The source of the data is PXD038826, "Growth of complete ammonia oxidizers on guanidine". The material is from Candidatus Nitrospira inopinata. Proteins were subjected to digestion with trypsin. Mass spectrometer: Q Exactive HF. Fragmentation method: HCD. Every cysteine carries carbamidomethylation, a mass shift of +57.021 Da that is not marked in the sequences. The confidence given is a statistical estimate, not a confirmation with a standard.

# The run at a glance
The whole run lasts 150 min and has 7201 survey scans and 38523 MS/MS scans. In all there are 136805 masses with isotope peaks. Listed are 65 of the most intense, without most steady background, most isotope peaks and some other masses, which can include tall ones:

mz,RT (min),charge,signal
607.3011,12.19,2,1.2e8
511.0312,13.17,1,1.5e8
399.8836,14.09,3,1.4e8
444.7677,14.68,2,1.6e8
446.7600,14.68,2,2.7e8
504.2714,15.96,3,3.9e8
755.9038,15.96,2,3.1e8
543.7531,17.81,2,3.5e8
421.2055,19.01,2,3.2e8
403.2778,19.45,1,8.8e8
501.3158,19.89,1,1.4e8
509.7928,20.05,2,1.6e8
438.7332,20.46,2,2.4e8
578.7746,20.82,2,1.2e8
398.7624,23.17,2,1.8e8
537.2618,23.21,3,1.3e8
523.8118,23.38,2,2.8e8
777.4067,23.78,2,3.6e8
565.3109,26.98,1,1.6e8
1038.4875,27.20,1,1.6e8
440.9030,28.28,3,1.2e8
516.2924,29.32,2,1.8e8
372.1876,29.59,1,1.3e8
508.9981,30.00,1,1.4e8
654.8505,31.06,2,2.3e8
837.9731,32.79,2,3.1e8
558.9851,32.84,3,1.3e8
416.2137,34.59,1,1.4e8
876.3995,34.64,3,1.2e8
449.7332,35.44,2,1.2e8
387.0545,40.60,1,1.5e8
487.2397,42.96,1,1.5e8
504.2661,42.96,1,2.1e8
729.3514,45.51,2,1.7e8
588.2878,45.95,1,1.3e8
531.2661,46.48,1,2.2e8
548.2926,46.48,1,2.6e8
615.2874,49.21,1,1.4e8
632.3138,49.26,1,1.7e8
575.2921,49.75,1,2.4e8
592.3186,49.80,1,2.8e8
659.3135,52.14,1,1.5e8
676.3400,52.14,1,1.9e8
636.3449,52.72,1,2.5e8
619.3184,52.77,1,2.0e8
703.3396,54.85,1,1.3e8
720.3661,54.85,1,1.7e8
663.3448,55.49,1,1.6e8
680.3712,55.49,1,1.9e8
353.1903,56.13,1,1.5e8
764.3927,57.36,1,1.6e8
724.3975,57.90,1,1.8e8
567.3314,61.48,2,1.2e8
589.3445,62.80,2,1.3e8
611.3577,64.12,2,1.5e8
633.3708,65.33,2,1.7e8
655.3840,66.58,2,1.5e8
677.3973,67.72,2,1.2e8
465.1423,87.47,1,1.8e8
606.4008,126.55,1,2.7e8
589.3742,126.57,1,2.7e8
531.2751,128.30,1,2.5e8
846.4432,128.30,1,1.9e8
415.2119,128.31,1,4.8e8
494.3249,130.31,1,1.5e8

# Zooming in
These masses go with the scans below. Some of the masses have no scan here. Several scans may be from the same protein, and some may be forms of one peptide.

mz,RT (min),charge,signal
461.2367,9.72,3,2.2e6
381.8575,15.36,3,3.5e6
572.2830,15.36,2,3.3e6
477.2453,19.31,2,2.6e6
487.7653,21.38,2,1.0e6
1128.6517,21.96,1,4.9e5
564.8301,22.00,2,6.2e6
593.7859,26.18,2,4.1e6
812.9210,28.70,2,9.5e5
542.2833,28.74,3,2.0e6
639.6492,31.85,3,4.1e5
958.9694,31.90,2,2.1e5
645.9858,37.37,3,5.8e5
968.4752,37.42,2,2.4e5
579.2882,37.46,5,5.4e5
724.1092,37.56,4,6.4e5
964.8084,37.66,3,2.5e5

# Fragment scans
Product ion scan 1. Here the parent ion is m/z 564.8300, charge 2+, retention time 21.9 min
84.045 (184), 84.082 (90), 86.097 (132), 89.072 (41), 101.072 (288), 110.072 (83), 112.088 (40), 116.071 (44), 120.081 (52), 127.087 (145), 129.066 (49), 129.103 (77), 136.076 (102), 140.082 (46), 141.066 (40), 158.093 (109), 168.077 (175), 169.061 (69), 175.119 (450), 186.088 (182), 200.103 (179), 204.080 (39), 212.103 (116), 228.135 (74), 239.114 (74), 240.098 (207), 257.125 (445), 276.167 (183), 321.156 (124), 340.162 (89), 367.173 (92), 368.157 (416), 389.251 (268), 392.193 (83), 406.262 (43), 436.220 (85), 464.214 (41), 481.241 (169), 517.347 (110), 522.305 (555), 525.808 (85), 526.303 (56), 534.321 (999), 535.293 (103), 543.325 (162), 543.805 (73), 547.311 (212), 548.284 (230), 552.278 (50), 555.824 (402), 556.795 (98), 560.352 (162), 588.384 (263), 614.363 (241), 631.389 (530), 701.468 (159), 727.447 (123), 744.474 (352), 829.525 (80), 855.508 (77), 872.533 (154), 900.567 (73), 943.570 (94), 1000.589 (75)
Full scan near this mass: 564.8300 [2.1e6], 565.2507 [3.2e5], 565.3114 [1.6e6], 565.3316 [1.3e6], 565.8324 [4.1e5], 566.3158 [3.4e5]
Sequences that fit: {"QGAQLAK(+43.01)LTR": "highly likely"}
Fragment annotation: {"y1": 175.119, "y2": 276.167, "y3": 389.251, "y4": 560.352, "y5": 631.389, "y6": 744.474, "y7": 872.533, "y8": 943.570, "y9": 1000.589, "b2": 186.088, "b3": 257.125, "y4-NH3": 543.325, "y5-NH3": 614.363, "y6-NH3": 727.447, "y7-NH3": 855.508, "b2-H2O": 168.077, "b2-NH3": 169.061, "b3-H2O": 239.114, "b3-NH3": 240.098, "b4-H2O": 367.173, "b4-NH3": 368.157, "b5-NH3": 481.241, "b6-NH3": 552.278, "a1": 101.072, "a2": 158.093, "precursor-H2O++": 555.824, "internal-GA": 129.066, "internal-AQ": 200.103, "immonium Q-NH3": 84.045, "immonium L/I": 86.097, "immonium R-NH3": 112.088}

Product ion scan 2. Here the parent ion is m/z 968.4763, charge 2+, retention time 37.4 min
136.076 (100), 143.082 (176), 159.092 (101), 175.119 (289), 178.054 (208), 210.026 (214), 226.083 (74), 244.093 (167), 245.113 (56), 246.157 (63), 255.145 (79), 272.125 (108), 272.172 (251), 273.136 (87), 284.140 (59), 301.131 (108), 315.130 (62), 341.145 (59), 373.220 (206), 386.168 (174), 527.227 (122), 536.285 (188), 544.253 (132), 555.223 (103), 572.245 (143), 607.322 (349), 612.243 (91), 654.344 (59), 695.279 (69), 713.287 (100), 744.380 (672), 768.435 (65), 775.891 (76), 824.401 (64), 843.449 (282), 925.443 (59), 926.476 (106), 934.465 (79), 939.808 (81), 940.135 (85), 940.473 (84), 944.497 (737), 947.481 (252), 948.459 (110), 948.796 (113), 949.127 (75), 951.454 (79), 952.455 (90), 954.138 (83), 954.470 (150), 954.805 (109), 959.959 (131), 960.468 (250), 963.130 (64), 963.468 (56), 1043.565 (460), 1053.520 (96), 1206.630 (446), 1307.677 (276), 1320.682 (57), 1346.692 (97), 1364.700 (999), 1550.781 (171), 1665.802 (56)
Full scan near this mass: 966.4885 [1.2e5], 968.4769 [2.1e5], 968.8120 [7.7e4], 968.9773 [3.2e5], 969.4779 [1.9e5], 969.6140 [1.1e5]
Sequences that fit: {"AAENWGTYVTVHAYTPR": "almost certain"}
Fragment annotation: {"y1": 175.119, "y2": 272.172, "y3": 373.220, "y4": 536.285, "y5": 607.322, "y6": 744.380, "y7": 843.449, "y8": 944.497, "y9": 1043.565, "y10": 1206.630, "y11": 1307.677, "y11++": 654.344, "y12": 1364.700, "y13": 1550.781, "y13++": 775.891, "b2": 143.082, "b3": 272.125, "b4": 386.168, "b5": 572.245, "y2-NH3": 255.145, "y12-H2O": 1346.692, "y14-NH3++": 824.401, "b5-NH3": 555.223, "b6-NH3": 612.243, "b7-NH3": 713.287, "a5": 544.253, "precursor-NH3++": 959.959, "internal-EN-H2O": 226.083, "internal-EN": 244.093, "internal-NW-CO": 273.136, "internal-NW": 301.131, "internal-AEN": 315.130, "immonium Y": 136.076, "immonium W": 159.092, "precursor-NH3++ 13C": 960.468}

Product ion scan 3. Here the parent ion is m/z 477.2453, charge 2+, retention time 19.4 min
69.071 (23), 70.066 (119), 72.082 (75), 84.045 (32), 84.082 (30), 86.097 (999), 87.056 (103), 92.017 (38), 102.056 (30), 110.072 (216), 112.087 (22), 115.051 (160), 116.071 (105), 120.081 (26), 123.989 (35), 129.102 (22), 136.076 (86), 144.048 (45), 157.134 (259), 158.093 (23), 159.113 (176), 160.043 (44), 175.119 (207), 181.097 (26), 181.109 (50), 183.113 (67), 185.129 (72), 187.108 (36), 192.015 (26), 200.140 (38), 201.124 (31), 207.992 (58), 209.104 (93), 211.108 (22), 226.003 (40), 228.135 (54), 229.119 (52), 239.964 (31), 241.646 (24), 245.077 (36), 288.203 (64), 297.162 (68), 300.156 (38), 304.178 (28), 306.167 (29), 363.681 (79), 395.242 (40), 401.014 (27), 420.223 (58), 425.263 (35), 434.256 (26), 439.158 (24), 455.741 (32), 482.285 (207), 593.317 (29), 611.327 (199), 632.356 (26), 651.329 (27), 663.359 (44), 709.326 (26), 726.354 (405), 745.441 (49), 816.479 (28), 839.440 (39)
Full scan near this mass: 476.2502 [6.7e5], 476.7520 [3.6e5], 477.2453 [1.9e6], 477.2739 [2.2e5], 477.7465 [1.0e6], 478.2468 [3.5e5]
Sequences that fit: {"(+43.01)-AIDEGHLR": "highly likely"}
Fragment annotation: {"y1": 175.119, "y2": 288.203, "y3": 425.263, "y4": 482.285, "y4++": 241.646, "y5": 611.327, "y5++": 306.167, "y6": 726.354, "y6++": 363.681, "y7": 839.440, "y7++": 420.223, "b1": 115.051, "b2": 228.135, "y1-NH3": 158.093, "y5-H2O": 593.317, "y5-H2O++": 297.162, "y6-NH3": 709.326, "a1": 87.056, "a2": 200.140, "internal-ID-CO": 201.124, "internal-ID": 229.119, "internal-DE": 245.077, "internal-DEGH": 439.158, "immonium E-H2O": 84.045, "immonium L/I": 86.097, "immonium E": 102.056, "immonium H": 110.072, "immonium R-NH3": 112.087}

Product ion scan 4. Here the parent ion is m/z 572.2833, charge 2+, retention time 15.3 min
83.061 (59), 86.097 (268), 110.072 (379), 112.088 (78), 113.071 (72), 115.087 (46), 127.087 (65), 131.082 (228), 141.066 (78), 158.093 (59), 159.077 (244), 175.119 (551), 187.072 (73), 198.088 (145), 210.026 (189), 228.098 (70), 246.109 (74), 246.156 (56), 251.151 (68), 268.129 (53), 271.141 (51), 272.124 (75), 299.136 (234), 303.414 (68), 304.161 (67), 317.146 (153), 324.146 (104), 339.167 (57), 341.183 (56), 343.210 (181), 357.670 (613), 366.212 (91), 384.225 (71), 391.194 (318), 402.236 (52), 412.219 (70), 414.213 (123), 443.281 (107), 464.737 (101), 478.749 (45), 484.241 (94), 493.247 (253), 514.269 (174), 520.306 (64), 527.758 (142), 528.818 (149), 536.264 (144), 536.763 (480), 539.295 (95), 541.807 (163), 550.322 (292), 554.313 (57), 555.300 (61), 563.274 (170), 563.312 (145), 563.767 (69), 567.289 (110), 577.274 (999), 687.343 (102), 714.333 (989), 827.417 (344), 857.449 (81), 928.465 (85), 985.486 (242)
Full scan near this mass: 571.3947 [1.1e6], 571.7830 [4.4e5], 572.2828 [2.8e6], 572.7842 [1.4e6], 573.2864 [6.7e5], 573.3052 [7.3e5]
Sequences that fit: {"ASGTLHWSER": "almost certain"}
Fragment annotation: {"y1": 175.119, "y2": 304.161, "y3": 391.194, "y4": 577.274, "y5": 714.333, "y5++": 357.670, "y6": 827.417, "y6++": 414.213, "y7": 928.465, "y7++": 464.737, "y8": 985.486, "y8++": 493.247, "y9++": 536.763, "b2": 159.077, "b4": 317.146, "b6": 567.289, "y1-NH3": 158.093, "y8-H2O++": 484.241, "y9-H2O++": 527.758, "b2-H2O": 141.066, "b3-H2O": 198.088, "b4-H2O": 299.136, "b5-H2O": 412.219, "a2": 131.082, "a6": 539.295, "precursor-H2O++": 563.274, "precursor-NH3++": 563.767, "internal-SGT-H2O": 228.098, "internal-SGT": 246.109, "internal-LH": 251.151, "internal-HW": 324.146, "immonium L/I": 86.097, "immonium H": 110.072, "immonium R-NH3": 112.088}

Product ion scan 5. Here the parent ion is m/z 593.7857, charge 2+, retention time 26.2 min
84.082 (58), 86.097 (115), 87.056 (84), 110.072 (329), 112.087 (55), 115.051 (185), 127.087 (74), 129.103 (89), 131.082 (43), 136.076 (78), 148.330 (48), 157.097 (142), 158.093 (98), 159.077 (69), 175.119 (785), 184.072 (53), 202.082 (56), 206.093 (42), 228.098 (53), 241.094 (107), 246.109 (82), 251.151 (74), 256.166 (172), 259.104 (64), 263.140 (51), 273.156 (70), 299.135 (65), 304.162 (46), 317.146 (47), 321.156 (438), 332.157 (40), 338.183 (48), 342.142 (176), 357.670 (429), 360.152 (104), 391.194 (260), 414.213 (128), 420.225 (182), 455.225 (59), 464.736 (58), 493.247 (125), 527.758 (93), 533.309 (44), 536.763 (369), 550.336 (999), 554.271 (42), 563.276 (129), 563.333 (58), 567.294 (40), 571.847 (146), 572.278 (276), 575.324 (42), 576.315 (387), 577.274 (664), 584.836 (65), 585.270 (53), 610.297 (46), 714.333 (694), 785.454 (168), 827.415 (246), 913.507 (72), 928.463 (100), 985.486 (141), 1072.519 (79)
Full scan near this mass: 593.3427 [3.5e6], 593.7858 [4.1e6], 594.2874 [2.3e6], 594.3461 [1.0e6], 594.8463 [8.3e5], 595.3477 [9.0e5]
Against scan 4, the neutral mass is about 43.00 Da heavier. Shared peaks include scan 4's y5++, y6, y6++, y7, y7++, y8, y8++ and y9++. Shifted by that mass: scan 4's b2 to 202.082, b4 to 360.152, b6 to 610.297.
Sequences that fit: {"(+43.01)-ASGTLHWSER": "highly likely"}
Fragment annotation: {"y1": 175.119, "y2": 304.162, "y3": 391.194, "y4": 577.274, "y5": 714.333, "y5++": 357.670, "y6": 827.415, "y6++": 414.213, "y7": 928.463, "y7++": 464.736, "y8": 985.486, "y8++": 493.247, "y9": 1072.519, "y9++": 536.763, "b1": 115.051, "b2": 202.082, "b3": 259.104, "b4": 360.152, "b6": 610.297, "y1-NH3": 158.093, "y9-H2O++": 527.758, "b2-H2O": 184.072, "b3-H2O": 241.094, "b4-H2O": 342.142, "b5-H2O": 455.225, "a1": 87.056, "a4": 332.157, "precursor-NH3++": 585.270, "internal-GT-CO": 131.082, "internal-GT": 159.077, "internal-SGT-H2O": 228.098, "internal-SGT": 246.109, "internal-LH": 251.151, "immonium L/I": 86.097, "immonium H": 110.072, "immonium R-NH3": 112.087}

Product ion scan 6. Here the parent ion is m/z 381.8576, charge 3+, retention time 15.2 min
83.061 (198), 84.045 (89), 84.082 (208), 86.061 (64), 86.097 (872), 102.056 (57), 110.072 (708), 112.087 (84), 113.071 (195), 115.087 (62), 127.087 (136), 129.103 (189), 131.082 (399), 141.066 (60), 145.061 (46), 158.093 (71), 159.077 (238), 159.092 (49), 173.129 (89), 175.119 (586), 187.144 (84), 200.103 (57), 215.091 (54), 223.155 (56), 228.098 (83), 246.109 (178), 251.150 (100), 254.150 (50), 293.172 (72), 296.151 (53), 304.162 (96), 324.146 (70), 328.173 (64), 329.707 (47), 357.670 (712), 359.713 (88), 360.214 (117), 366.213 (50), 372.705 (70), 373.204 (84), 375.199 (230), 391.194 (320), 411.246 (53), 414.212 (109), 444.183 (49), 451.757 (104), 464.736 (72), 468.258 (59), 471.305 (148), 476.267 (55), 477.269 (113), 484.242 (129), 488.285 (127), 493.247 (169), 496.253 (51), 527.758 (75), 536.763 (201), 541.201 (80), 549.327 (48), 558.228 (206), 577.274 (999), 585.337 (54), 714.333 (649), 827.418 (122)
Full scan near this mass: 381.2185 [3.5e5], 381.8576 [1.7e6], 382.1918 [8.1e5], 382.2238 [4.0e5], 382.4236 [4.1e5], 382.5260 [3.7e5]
The same neutral mass as scan 4, in a different charge state and at about the same time. Recurring here: that scan's y4, y5, y5++, y6, y6++, y7++, y8++ and y9++.
Sequences that fit: {"ASGTLHWSER": "almost certain"}
Fragment annotation: {"y1": 175.119, "y2": 304.162, "y3": 391.194, "y4": 577.274, "y5": 714.333, "y5++": 357.670, "y6": 827.418, "y6++": 414.212, "y7++": 464.736, "y8++": 493.247, "y9++": 536.763, "b2": 159.077, "y1-NH3": 158.093, "y8-H2O++": 484.242, "y9-H2O++": 527.758, "b2-H2O": 141.066, "a2": 131.082, "internal-SG": 145.061, "internal-LH-CO": 223.155, "internal-SGT-H2O": 228.098, "internal-SGT": 246.109, "internal-LH": 251.150, "internal-HW-CO": 296.151, "internal-HW": 324.146, "immonium E-H2O": 84.045, "immonium L/I": 86.097, "immonium E": 102.056, "immonium H": 110.072, "immonium R-NH3": 112.087, "immonium W": 159.092}

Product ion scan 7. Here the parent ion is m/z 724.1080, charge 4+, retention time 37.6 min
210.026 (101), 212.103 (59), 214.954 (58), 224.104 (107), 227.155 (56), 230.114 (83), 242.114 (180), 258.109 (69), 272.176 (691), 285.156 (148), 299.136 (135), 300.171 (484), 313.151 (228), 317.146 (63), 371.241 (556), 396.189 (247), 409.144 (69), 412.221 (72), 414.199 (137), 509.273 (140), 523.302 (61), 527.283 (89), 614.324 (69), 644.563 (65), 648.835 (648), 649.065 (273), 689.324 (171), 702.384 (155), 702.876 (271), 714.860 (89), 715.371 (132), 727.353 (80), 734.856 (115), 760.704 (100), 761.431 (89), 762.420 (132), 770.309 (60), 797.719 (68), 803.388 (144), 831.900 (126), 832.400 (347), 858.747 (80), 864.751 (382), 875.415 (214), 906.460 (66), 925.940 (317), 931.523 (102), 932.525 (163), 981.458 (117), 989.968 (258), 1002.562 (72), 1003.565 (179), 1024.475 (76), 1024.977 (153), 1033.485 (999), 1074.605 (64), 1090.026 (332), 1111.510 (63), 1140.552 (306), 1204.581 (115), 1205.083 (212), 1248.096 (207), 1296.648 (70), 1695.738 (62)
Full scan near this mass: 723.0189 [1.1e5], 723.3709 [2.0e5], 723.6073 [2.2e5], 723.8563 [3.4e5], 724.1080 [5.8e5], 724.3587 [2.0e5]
Sequences that fit: {"IWPSGATISQTSGHGDFRSPWHDVPR selected as M+2": "almost certain"}
Fragment annotation: {"y2": 272.176, "y3": 371.241, "y7": 906.460, "y10++": 648.835, "y12++": 734.856, "y13++": 803.388, "y14++": 831.900, "y15++": 875.415, "y16++": 925.940, "y17++": 989.968, "y18++": 1033.485, "y18+++": 689.324, "y19++": 1090.026, "y20++": 1140.552, "y20+++": 760.704, "y22++": 1204.581, "y23++": 1248.096, "y23+++": 832.400, "y24+++": 864.751, "b2": 300.171, "y17-NH3++": 981.458, "y18-H2O++": 1024.475, "y18-NH3++": 1024.977, "internal-QT-H2O": 212.103, "internal-PSG-H2O": 224.104, "internal-QT": 230.114, "internal-PSG": 242.114, "internal-SQT-H2O": 299.136, "internal-PSGA": 313.151, "internal-SQT": 317.146, "internal-PSGAT": 414.199, "internal-PSGATI": 527.283, "y22++ 13C": 1205.083}

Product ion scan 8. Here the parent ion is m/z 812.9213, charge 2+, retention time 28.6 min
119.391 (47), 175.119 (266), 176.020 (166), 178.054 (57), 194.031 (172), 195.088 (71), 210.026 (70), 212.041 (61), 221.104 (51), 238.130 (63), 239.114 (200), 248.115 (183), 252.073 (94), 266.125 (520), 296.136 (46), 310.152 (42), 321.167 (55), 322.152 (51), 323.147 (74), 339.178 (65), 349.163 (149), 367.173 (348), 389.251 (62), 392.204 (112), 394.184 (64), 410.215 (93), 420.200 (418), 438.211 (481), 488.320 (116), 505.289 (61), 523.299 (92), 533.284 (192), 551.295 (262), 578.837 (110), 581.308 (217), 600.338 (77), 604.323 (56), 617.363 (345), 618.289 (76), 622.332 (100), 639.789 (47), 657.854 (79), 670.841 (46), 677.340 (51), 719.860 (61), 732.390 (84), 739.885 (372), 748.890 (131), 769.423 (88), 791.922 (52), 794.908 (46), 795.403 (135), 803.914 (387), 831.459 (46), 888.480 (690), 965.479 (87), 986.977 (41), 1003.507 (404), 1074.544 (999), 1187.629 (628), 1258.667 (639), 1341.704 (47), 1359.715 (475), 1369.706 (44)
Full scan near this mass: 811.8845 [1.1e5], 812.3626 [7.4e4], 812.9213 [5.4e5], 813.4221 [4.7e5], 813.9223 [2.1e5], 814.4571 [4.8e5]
Sequences that fit: {"AGHTAIADGVDEVTLR": "almost certain"}
Fragment annotation: {"y1": 175.119, "y3": 389.251, "y4": 488.320, "y5": 617.363, "y6": 732.390, "y7": 831.459, "y8": 888.480, "y9": 1003.507, "y10": 1074.544, "y11": 1187.629, "y12": 1258.667, "y13": 1359.715, "y14++": 748.890, "b3": 266.125, "b4": 367.173, "b5": 438.211, "b6": 551.295, "b7": 622.332, "y5-NH3": 600.338, "y13-H2O": 1341.704, "y14-H2O++": 739.885, "b3-H2O": 248.115, "b4-H2O": 349.163, "b5-H2O": 420.200, "b6-H2O": 533.284, "b7-H2O": 604.323, "a3": 238.130, "a4": 339.178, "a5": 410.215, "a6": 523.299, "precursor-H2O++": 803.914, "internal-GH": 195.088, "internal-HT-H2O": 221.104, "internal-HT": 239.114, "internal-GHT": 296.136, "internal-HTA": 310.152}

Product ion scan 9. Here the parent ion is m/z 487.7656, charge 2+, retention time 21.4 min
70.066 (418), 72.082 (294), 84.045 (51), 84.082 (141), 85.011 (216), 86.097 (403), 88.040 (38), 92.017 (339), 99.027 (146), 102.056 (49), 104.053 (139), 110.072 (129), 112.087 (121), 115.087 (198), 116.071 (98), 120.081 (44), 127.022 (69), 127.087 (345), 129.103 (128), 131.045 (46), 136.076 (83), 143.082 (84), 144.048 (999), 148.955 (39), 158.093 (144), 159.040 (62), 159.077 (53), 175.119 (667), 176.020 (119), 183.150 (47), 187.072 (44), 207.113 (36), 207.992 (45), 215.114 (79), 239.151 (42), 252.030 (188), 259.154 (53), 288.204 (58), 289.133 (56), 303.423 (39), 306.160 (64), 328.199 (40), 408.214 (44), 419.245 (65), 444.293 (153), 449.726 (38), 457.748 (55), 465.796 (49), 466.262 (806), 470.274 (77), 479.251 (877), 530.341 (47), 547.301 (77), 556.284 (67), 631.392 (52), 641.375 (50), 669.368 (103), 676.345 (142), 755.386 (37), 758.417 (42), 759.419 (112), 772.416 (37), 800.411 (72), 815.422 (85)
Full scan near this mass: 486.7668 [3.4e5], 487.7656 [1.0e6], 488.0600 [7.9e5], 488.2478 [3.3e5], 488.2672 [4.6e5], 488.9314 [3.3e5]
Sequences that fit: {"(+43.01)-VREQLMR": "highly likely"}
Fragment annotation: {"y1": 175.119, "y2": 306.160, "y3": 419.245, "y4": 547.301, "y5": 676.345, "b1": 143.082, "b4": 556.284, "b5": 669.368, "b6": 800.411, "y1-NH3": 158.093, "y2-NH3": 289.133, "y6-NH3": 815.422, "y6-NH3++": 408.214, "a1": 115.087, "a5": 641.375, "a6": 772.416, "precursor-NH3++": 479.251, "immonium V": 72.082, "immonium E-H2O": 84.045, "immonium L/I": 86.097, "immonium E": 102.056, "immonium M": 104.053, "immonium R-NH3": 112.087}

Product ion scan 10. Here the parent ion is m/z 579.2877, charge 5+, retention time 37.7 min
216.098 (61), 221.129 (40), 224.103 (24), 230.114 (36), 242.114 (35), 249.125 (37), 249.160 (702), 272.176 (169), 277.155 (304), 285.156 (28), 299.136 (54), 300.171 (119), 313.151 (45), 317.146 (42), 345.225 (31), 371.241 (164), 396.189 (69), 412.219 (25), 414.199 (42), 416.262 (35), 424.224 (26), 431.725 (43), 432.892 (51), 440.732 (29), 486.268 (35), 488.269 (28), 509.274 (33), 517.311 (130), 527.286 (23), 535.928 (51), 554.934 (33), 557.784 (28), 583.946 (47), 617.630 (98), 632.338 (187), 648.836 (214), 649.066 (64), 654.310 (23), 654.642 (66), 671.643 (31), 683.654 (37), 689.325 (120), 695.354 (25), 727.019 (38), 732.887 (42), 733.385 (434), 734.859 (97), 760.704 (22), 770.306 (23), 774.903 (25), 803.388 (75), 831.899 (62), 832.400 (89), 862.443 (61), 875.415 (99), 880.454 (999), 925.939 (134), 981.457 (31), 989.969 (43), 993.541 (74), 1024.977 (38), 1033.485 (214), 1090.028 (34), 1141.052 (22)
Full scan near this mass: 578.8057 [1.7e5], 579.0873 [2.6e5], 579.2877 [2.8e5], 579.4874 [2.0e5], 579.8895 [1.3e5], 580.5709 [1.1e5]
Sequences that fit: {"IWPSGATISQTSGHGDFRSPWHDVPR selected as M+1": "almost certain"}
Fragment annotation: {"y3": 371.241, "y4": 486.268, "y10++": 648.836, "y10+++": 432.892, "y12++": 734.859, "y13++": 803.388, "y13+++": 535.928, "y14++": 831.899, "y14+++": 554.934, "y15++": 875.415, "y15+++": 583.946, "y16++": 925.939, "y16+++": 617.630, "y17++": 989.969, "y18++": 1033.485, "y18+++": 689.325, "y19++": 1090.028, "y19+++": 727.019, "y20+++": 760.704, "y23+++": 832.400, "b2": 300.171, "y17-NH3++": 981.457, "y18-NH3++": 1024.977, "b7-H2O": 695.354, "internal-SGA": 216.098, "internal-PSG-H2O": 224.103, "internal-GAT": 230.114, "internal-PSG": 242.114, "internal-SQT-H2O": 299.136, "internal-PSGA": 313.151, "internal-SQT": 317.146, "internal-PSGAT": 414.199, "internal-PSGATI": 527.286}

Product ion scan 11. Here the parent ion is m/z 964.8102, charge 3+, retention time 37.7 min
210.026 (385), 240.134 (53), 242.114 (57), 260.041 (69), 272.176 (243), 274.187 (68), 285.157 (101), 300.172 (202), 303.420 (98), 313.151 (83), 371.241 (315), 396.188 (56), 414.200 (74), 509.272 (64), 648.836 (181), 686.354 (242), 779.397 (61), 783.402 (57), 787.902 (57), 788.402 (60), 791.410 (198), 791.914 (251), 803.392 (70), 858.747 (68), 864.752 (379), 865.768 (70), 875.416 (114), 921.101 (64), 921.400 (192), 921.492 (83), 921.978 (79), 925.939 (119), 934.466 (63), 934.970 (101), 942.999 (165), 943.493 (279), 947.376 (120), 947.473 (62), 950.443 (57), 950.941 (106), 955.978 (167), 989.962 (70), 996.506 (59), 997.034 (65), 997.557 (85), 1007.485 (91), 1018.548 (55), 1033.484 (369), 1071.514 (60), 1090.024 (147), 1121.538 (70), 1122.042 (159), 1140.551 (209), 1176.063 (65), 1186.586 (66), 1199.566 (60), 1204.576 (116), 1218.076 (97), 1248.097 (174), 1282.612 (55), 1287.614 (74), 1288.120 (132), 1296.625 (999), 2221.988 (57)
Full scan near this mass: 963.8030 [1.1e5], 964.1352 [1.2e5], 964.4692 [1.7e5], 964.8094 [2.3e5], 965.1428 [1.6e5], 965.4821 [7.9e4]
Sequences that fit: {"IWPSGATISQTSGHGDFRSPWHDVPR selected as M+1": "almost certain"}
Fragment annotation: {"y2": 272.176, "y3": 371.241, "y10++": 648.836, "y13++": 803.392, "y15++": 875.416, "y16++": 925.939, "y17++": 989.962, "y18++": 1033.484, "y19++": 1090.024, "y20++": 1140.551, "y21++": 1176.063, "y22++": 1204.576, "y23++": 1248.097, "y24++": 1296.625, "y24+++": 864.752, "b2": 300.172, "y24-H2O++": 1287.614, "y24-NH3++": 1288.120, "internal-PSG": 242.114, "internal-PSGA": 313.151, "internal-PSGAT": 414.200}

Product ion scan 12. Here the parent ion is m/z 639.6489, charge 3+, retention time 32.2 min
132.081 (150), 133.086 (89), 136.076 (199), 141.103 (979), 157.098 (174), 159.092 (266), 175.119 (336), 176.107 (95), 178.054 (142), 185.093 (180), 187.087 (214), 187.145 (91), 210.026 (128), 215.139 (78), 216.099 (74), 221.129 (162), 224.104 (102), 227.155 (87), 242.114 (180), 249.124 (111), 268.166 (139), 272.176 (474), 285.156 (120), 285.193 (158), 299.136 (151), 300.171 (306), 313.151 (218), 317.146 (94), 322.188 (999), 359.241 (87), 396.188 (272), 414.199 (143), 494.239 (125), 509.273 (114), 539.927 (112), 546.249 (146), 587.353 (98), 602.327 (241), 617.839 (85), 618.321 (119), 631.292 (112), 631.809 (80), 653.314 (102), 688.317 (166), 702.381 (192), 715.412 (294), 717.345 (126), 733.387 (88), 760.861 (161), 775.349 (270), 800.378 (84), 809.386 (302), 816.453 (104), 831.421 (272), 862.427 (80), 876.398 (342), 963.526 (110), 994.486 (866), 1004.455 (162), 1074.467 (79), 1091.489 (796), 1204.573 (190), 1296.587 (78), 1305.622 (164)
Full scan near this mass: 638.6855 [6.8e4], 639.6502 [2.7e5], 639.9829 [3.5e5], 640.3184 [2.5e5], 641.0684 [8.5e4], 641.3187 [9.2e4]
Sequences that fit: {"IWPSGATISQTSGHGDFR": "almost certain"}
Fragment annotation: {"y1": 175.119, "y2": 322.188, "y4": 494.239, "y5": 631.292, "y6": 688.317, "y7": 775.349, "y8": 876.398, "y9": 1004.455, "y10": 1091.489, "y10++": 546.249, "y11": 1204.573, "y12": 1305.622, "y12++": 653.314, "y14++": 717.345, "y15++": 760.861, "y16++": 809.386, "y16+++": 539.927, "b2": 300.171, "y10-NH3": 1074.467, "y16-H2O++": 800.378, "a2": 272.176, "internal-PS-CO": 157.098, "internal-PS": 185.093, "internal-TI-CO": 187.145, "internal-TI": 215.139, "internal-SQ": 216.099, "internal-PSG-H2O": 224.104, "internal-PSG": 242.114, "internal-SQT-H2O": 299.136, "internal-PSGA": 313.151, "internal-SQT": 317.146, "internal-PSGAT": 414.199, "immonium W": 159.092}

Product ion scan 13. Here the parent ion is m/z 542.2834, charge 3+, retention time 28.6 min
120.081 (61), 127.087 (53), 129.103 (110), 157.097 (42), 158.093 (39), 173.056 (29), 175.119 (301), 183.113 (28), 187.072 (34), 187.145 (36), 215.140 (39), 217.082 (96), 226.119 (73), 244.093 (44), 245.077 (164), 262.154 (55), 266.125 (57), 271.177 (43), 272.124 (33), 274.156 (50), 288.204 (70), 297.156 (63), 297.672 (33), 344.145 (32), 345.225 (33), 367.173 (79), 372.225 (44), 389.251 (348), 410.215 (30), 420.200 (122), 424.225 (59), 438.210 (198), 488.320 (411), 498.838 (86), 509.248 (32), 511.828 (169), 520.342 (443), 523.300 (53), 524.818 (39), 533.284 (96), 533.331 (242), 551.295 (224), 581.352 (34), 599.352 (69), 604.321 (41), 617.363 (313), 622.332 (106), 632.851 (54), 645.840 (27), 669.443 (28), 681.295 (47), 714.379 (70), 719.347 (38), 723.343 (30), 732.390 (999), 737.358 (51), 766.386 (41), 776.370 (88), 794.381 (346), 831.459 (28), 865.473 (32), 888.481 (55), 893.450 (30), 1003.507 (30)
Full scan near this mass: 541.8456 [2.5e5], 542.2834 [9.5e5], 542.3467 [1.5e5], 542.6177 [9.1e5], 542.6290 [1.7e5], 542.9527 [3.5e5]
Same neutral mass as scan 8, in a different charge state and at about the same time. Shared peaks include scan 8's y1, y3, y4, y5, y6, y7, y8 and y9.
Sequences that fit: {"AGHTAIADGVDEVTLR": "almost certain"}
Fragment annotation: {"y1": 175.119, "y2": 288.204, "y3": 389.251, "y4": 488.320, "y5": 617.363, "y6": 732.390, "y7": 831.459, "y8": 888.481, "y9": 1003.507, "b3": 266.125, "b4": 367.173, "b5": 438.210, "b6": 551.295, "b7": 622.332, "b8": 737.358, "b9": 794.381, "b10": 893.450, "y1-NH3": 158.093, "y2-NH3": 271.177, "y3-NH3": 372.225, "y5-H2O": 599.352, "y6-H2O": 714.379, "b5-H2O": 420.200, "b6-H2O": 533.284, "b7-H2O": 604.321, "b8-H2O": 719.347, "b9-H2O": 776.370, "a5": 410.215, "a6": 523.300, "a9": 766.386, "internal-GV-CO": 129.103, "internal-GV": 157.097, "internal-DG": 173.056, "internal-AD": 187.072, "internal-TL-CO": 187.145, "internal-TL": 215.140, "internal-DE-CO": 217.082, "internal-ADG": 244.093, "internal-DE": 245.077, "internal-DGV": 272.124, "internal-VDE": 344.145}

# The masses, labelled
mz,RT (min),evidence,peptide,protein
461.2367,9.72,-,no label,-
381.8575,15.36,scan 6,ASGTLHWSER,Amidohydrolase (A0A0S4KUP1)
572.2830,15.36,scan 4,ASGTLHWSER,Amidohydrolase (A0A0S4KUP1)
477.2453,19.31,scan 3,(+43.01)-AIDEGHLR,Amidohydrolase (A0A0S4KUP1)
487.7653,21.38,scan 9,(+43.01)-VREQLMR,Amidohydrolase (A0A0S4KUP1)
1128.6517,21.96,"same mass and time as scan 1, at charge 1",QGAQLAK(+43.01)LTR,Amidohydrolase (A0A0S4KUP1)
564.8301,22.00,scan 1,QGAQLAK(+43.01)LTR,Amidohydrolase (A0A0S4KUP1)
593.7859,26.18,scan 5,(+43.01)-ASGTLHWSER,Amidohydrolase (A0A0S4KUP1)
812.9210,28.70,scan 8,AGHTAIADGVDEVTLR,Amidohydrolase (A0A0S4KUP1)
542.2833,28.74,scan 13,AGHTAIADGVDEVTLR,Amidohydrolase (A0A0S4KUP1)
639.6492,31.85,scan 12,IWPSGATISQTSGHGDFR,Amidohydrolase (A0A0S4KUP1)
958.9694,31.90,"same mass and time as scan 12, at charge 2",IWPSGATISQTSGHGDFR,Amidohydrolase (A0A0S4KUP1)
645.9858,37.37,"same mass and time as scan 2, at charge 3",AAENWGTYVTVHAYTPR,Amidohydrolase (A0A0S4KUP1)
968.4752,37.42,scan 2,AAENWGTYVTVHAYTPR,Amidohydrolase (A0A0S4KUP1)
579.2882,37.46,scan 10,IWPSGATISQTSGHGDFRSPWHDVPR selected as M+1,Amidohydrolase (A0A0S4KUP1)
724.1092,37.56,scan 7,IWPSGATISQTSGHGDFRSPWHDVPR selected as M+2,Amidohydrolase (A0A0S4KUP1)
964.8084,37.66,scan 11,IWPSGATISQTSGHGDFRSPWHDVPR selected as M+1,Amidohydrolase (A0A0S4KUP1)

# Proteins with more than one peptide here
- Scans 1, 2, 3, 4, 5, 6, 7, 8, 9, 10, 11, 12 and 13: 8 peptides of Amidohydrolase (NITINOP_2052, A0A0S4KUP1, Candidatus Nitrospira). These scans cover residues 149-156, 160-218, 254-270 and 365-374 of its 453 residues.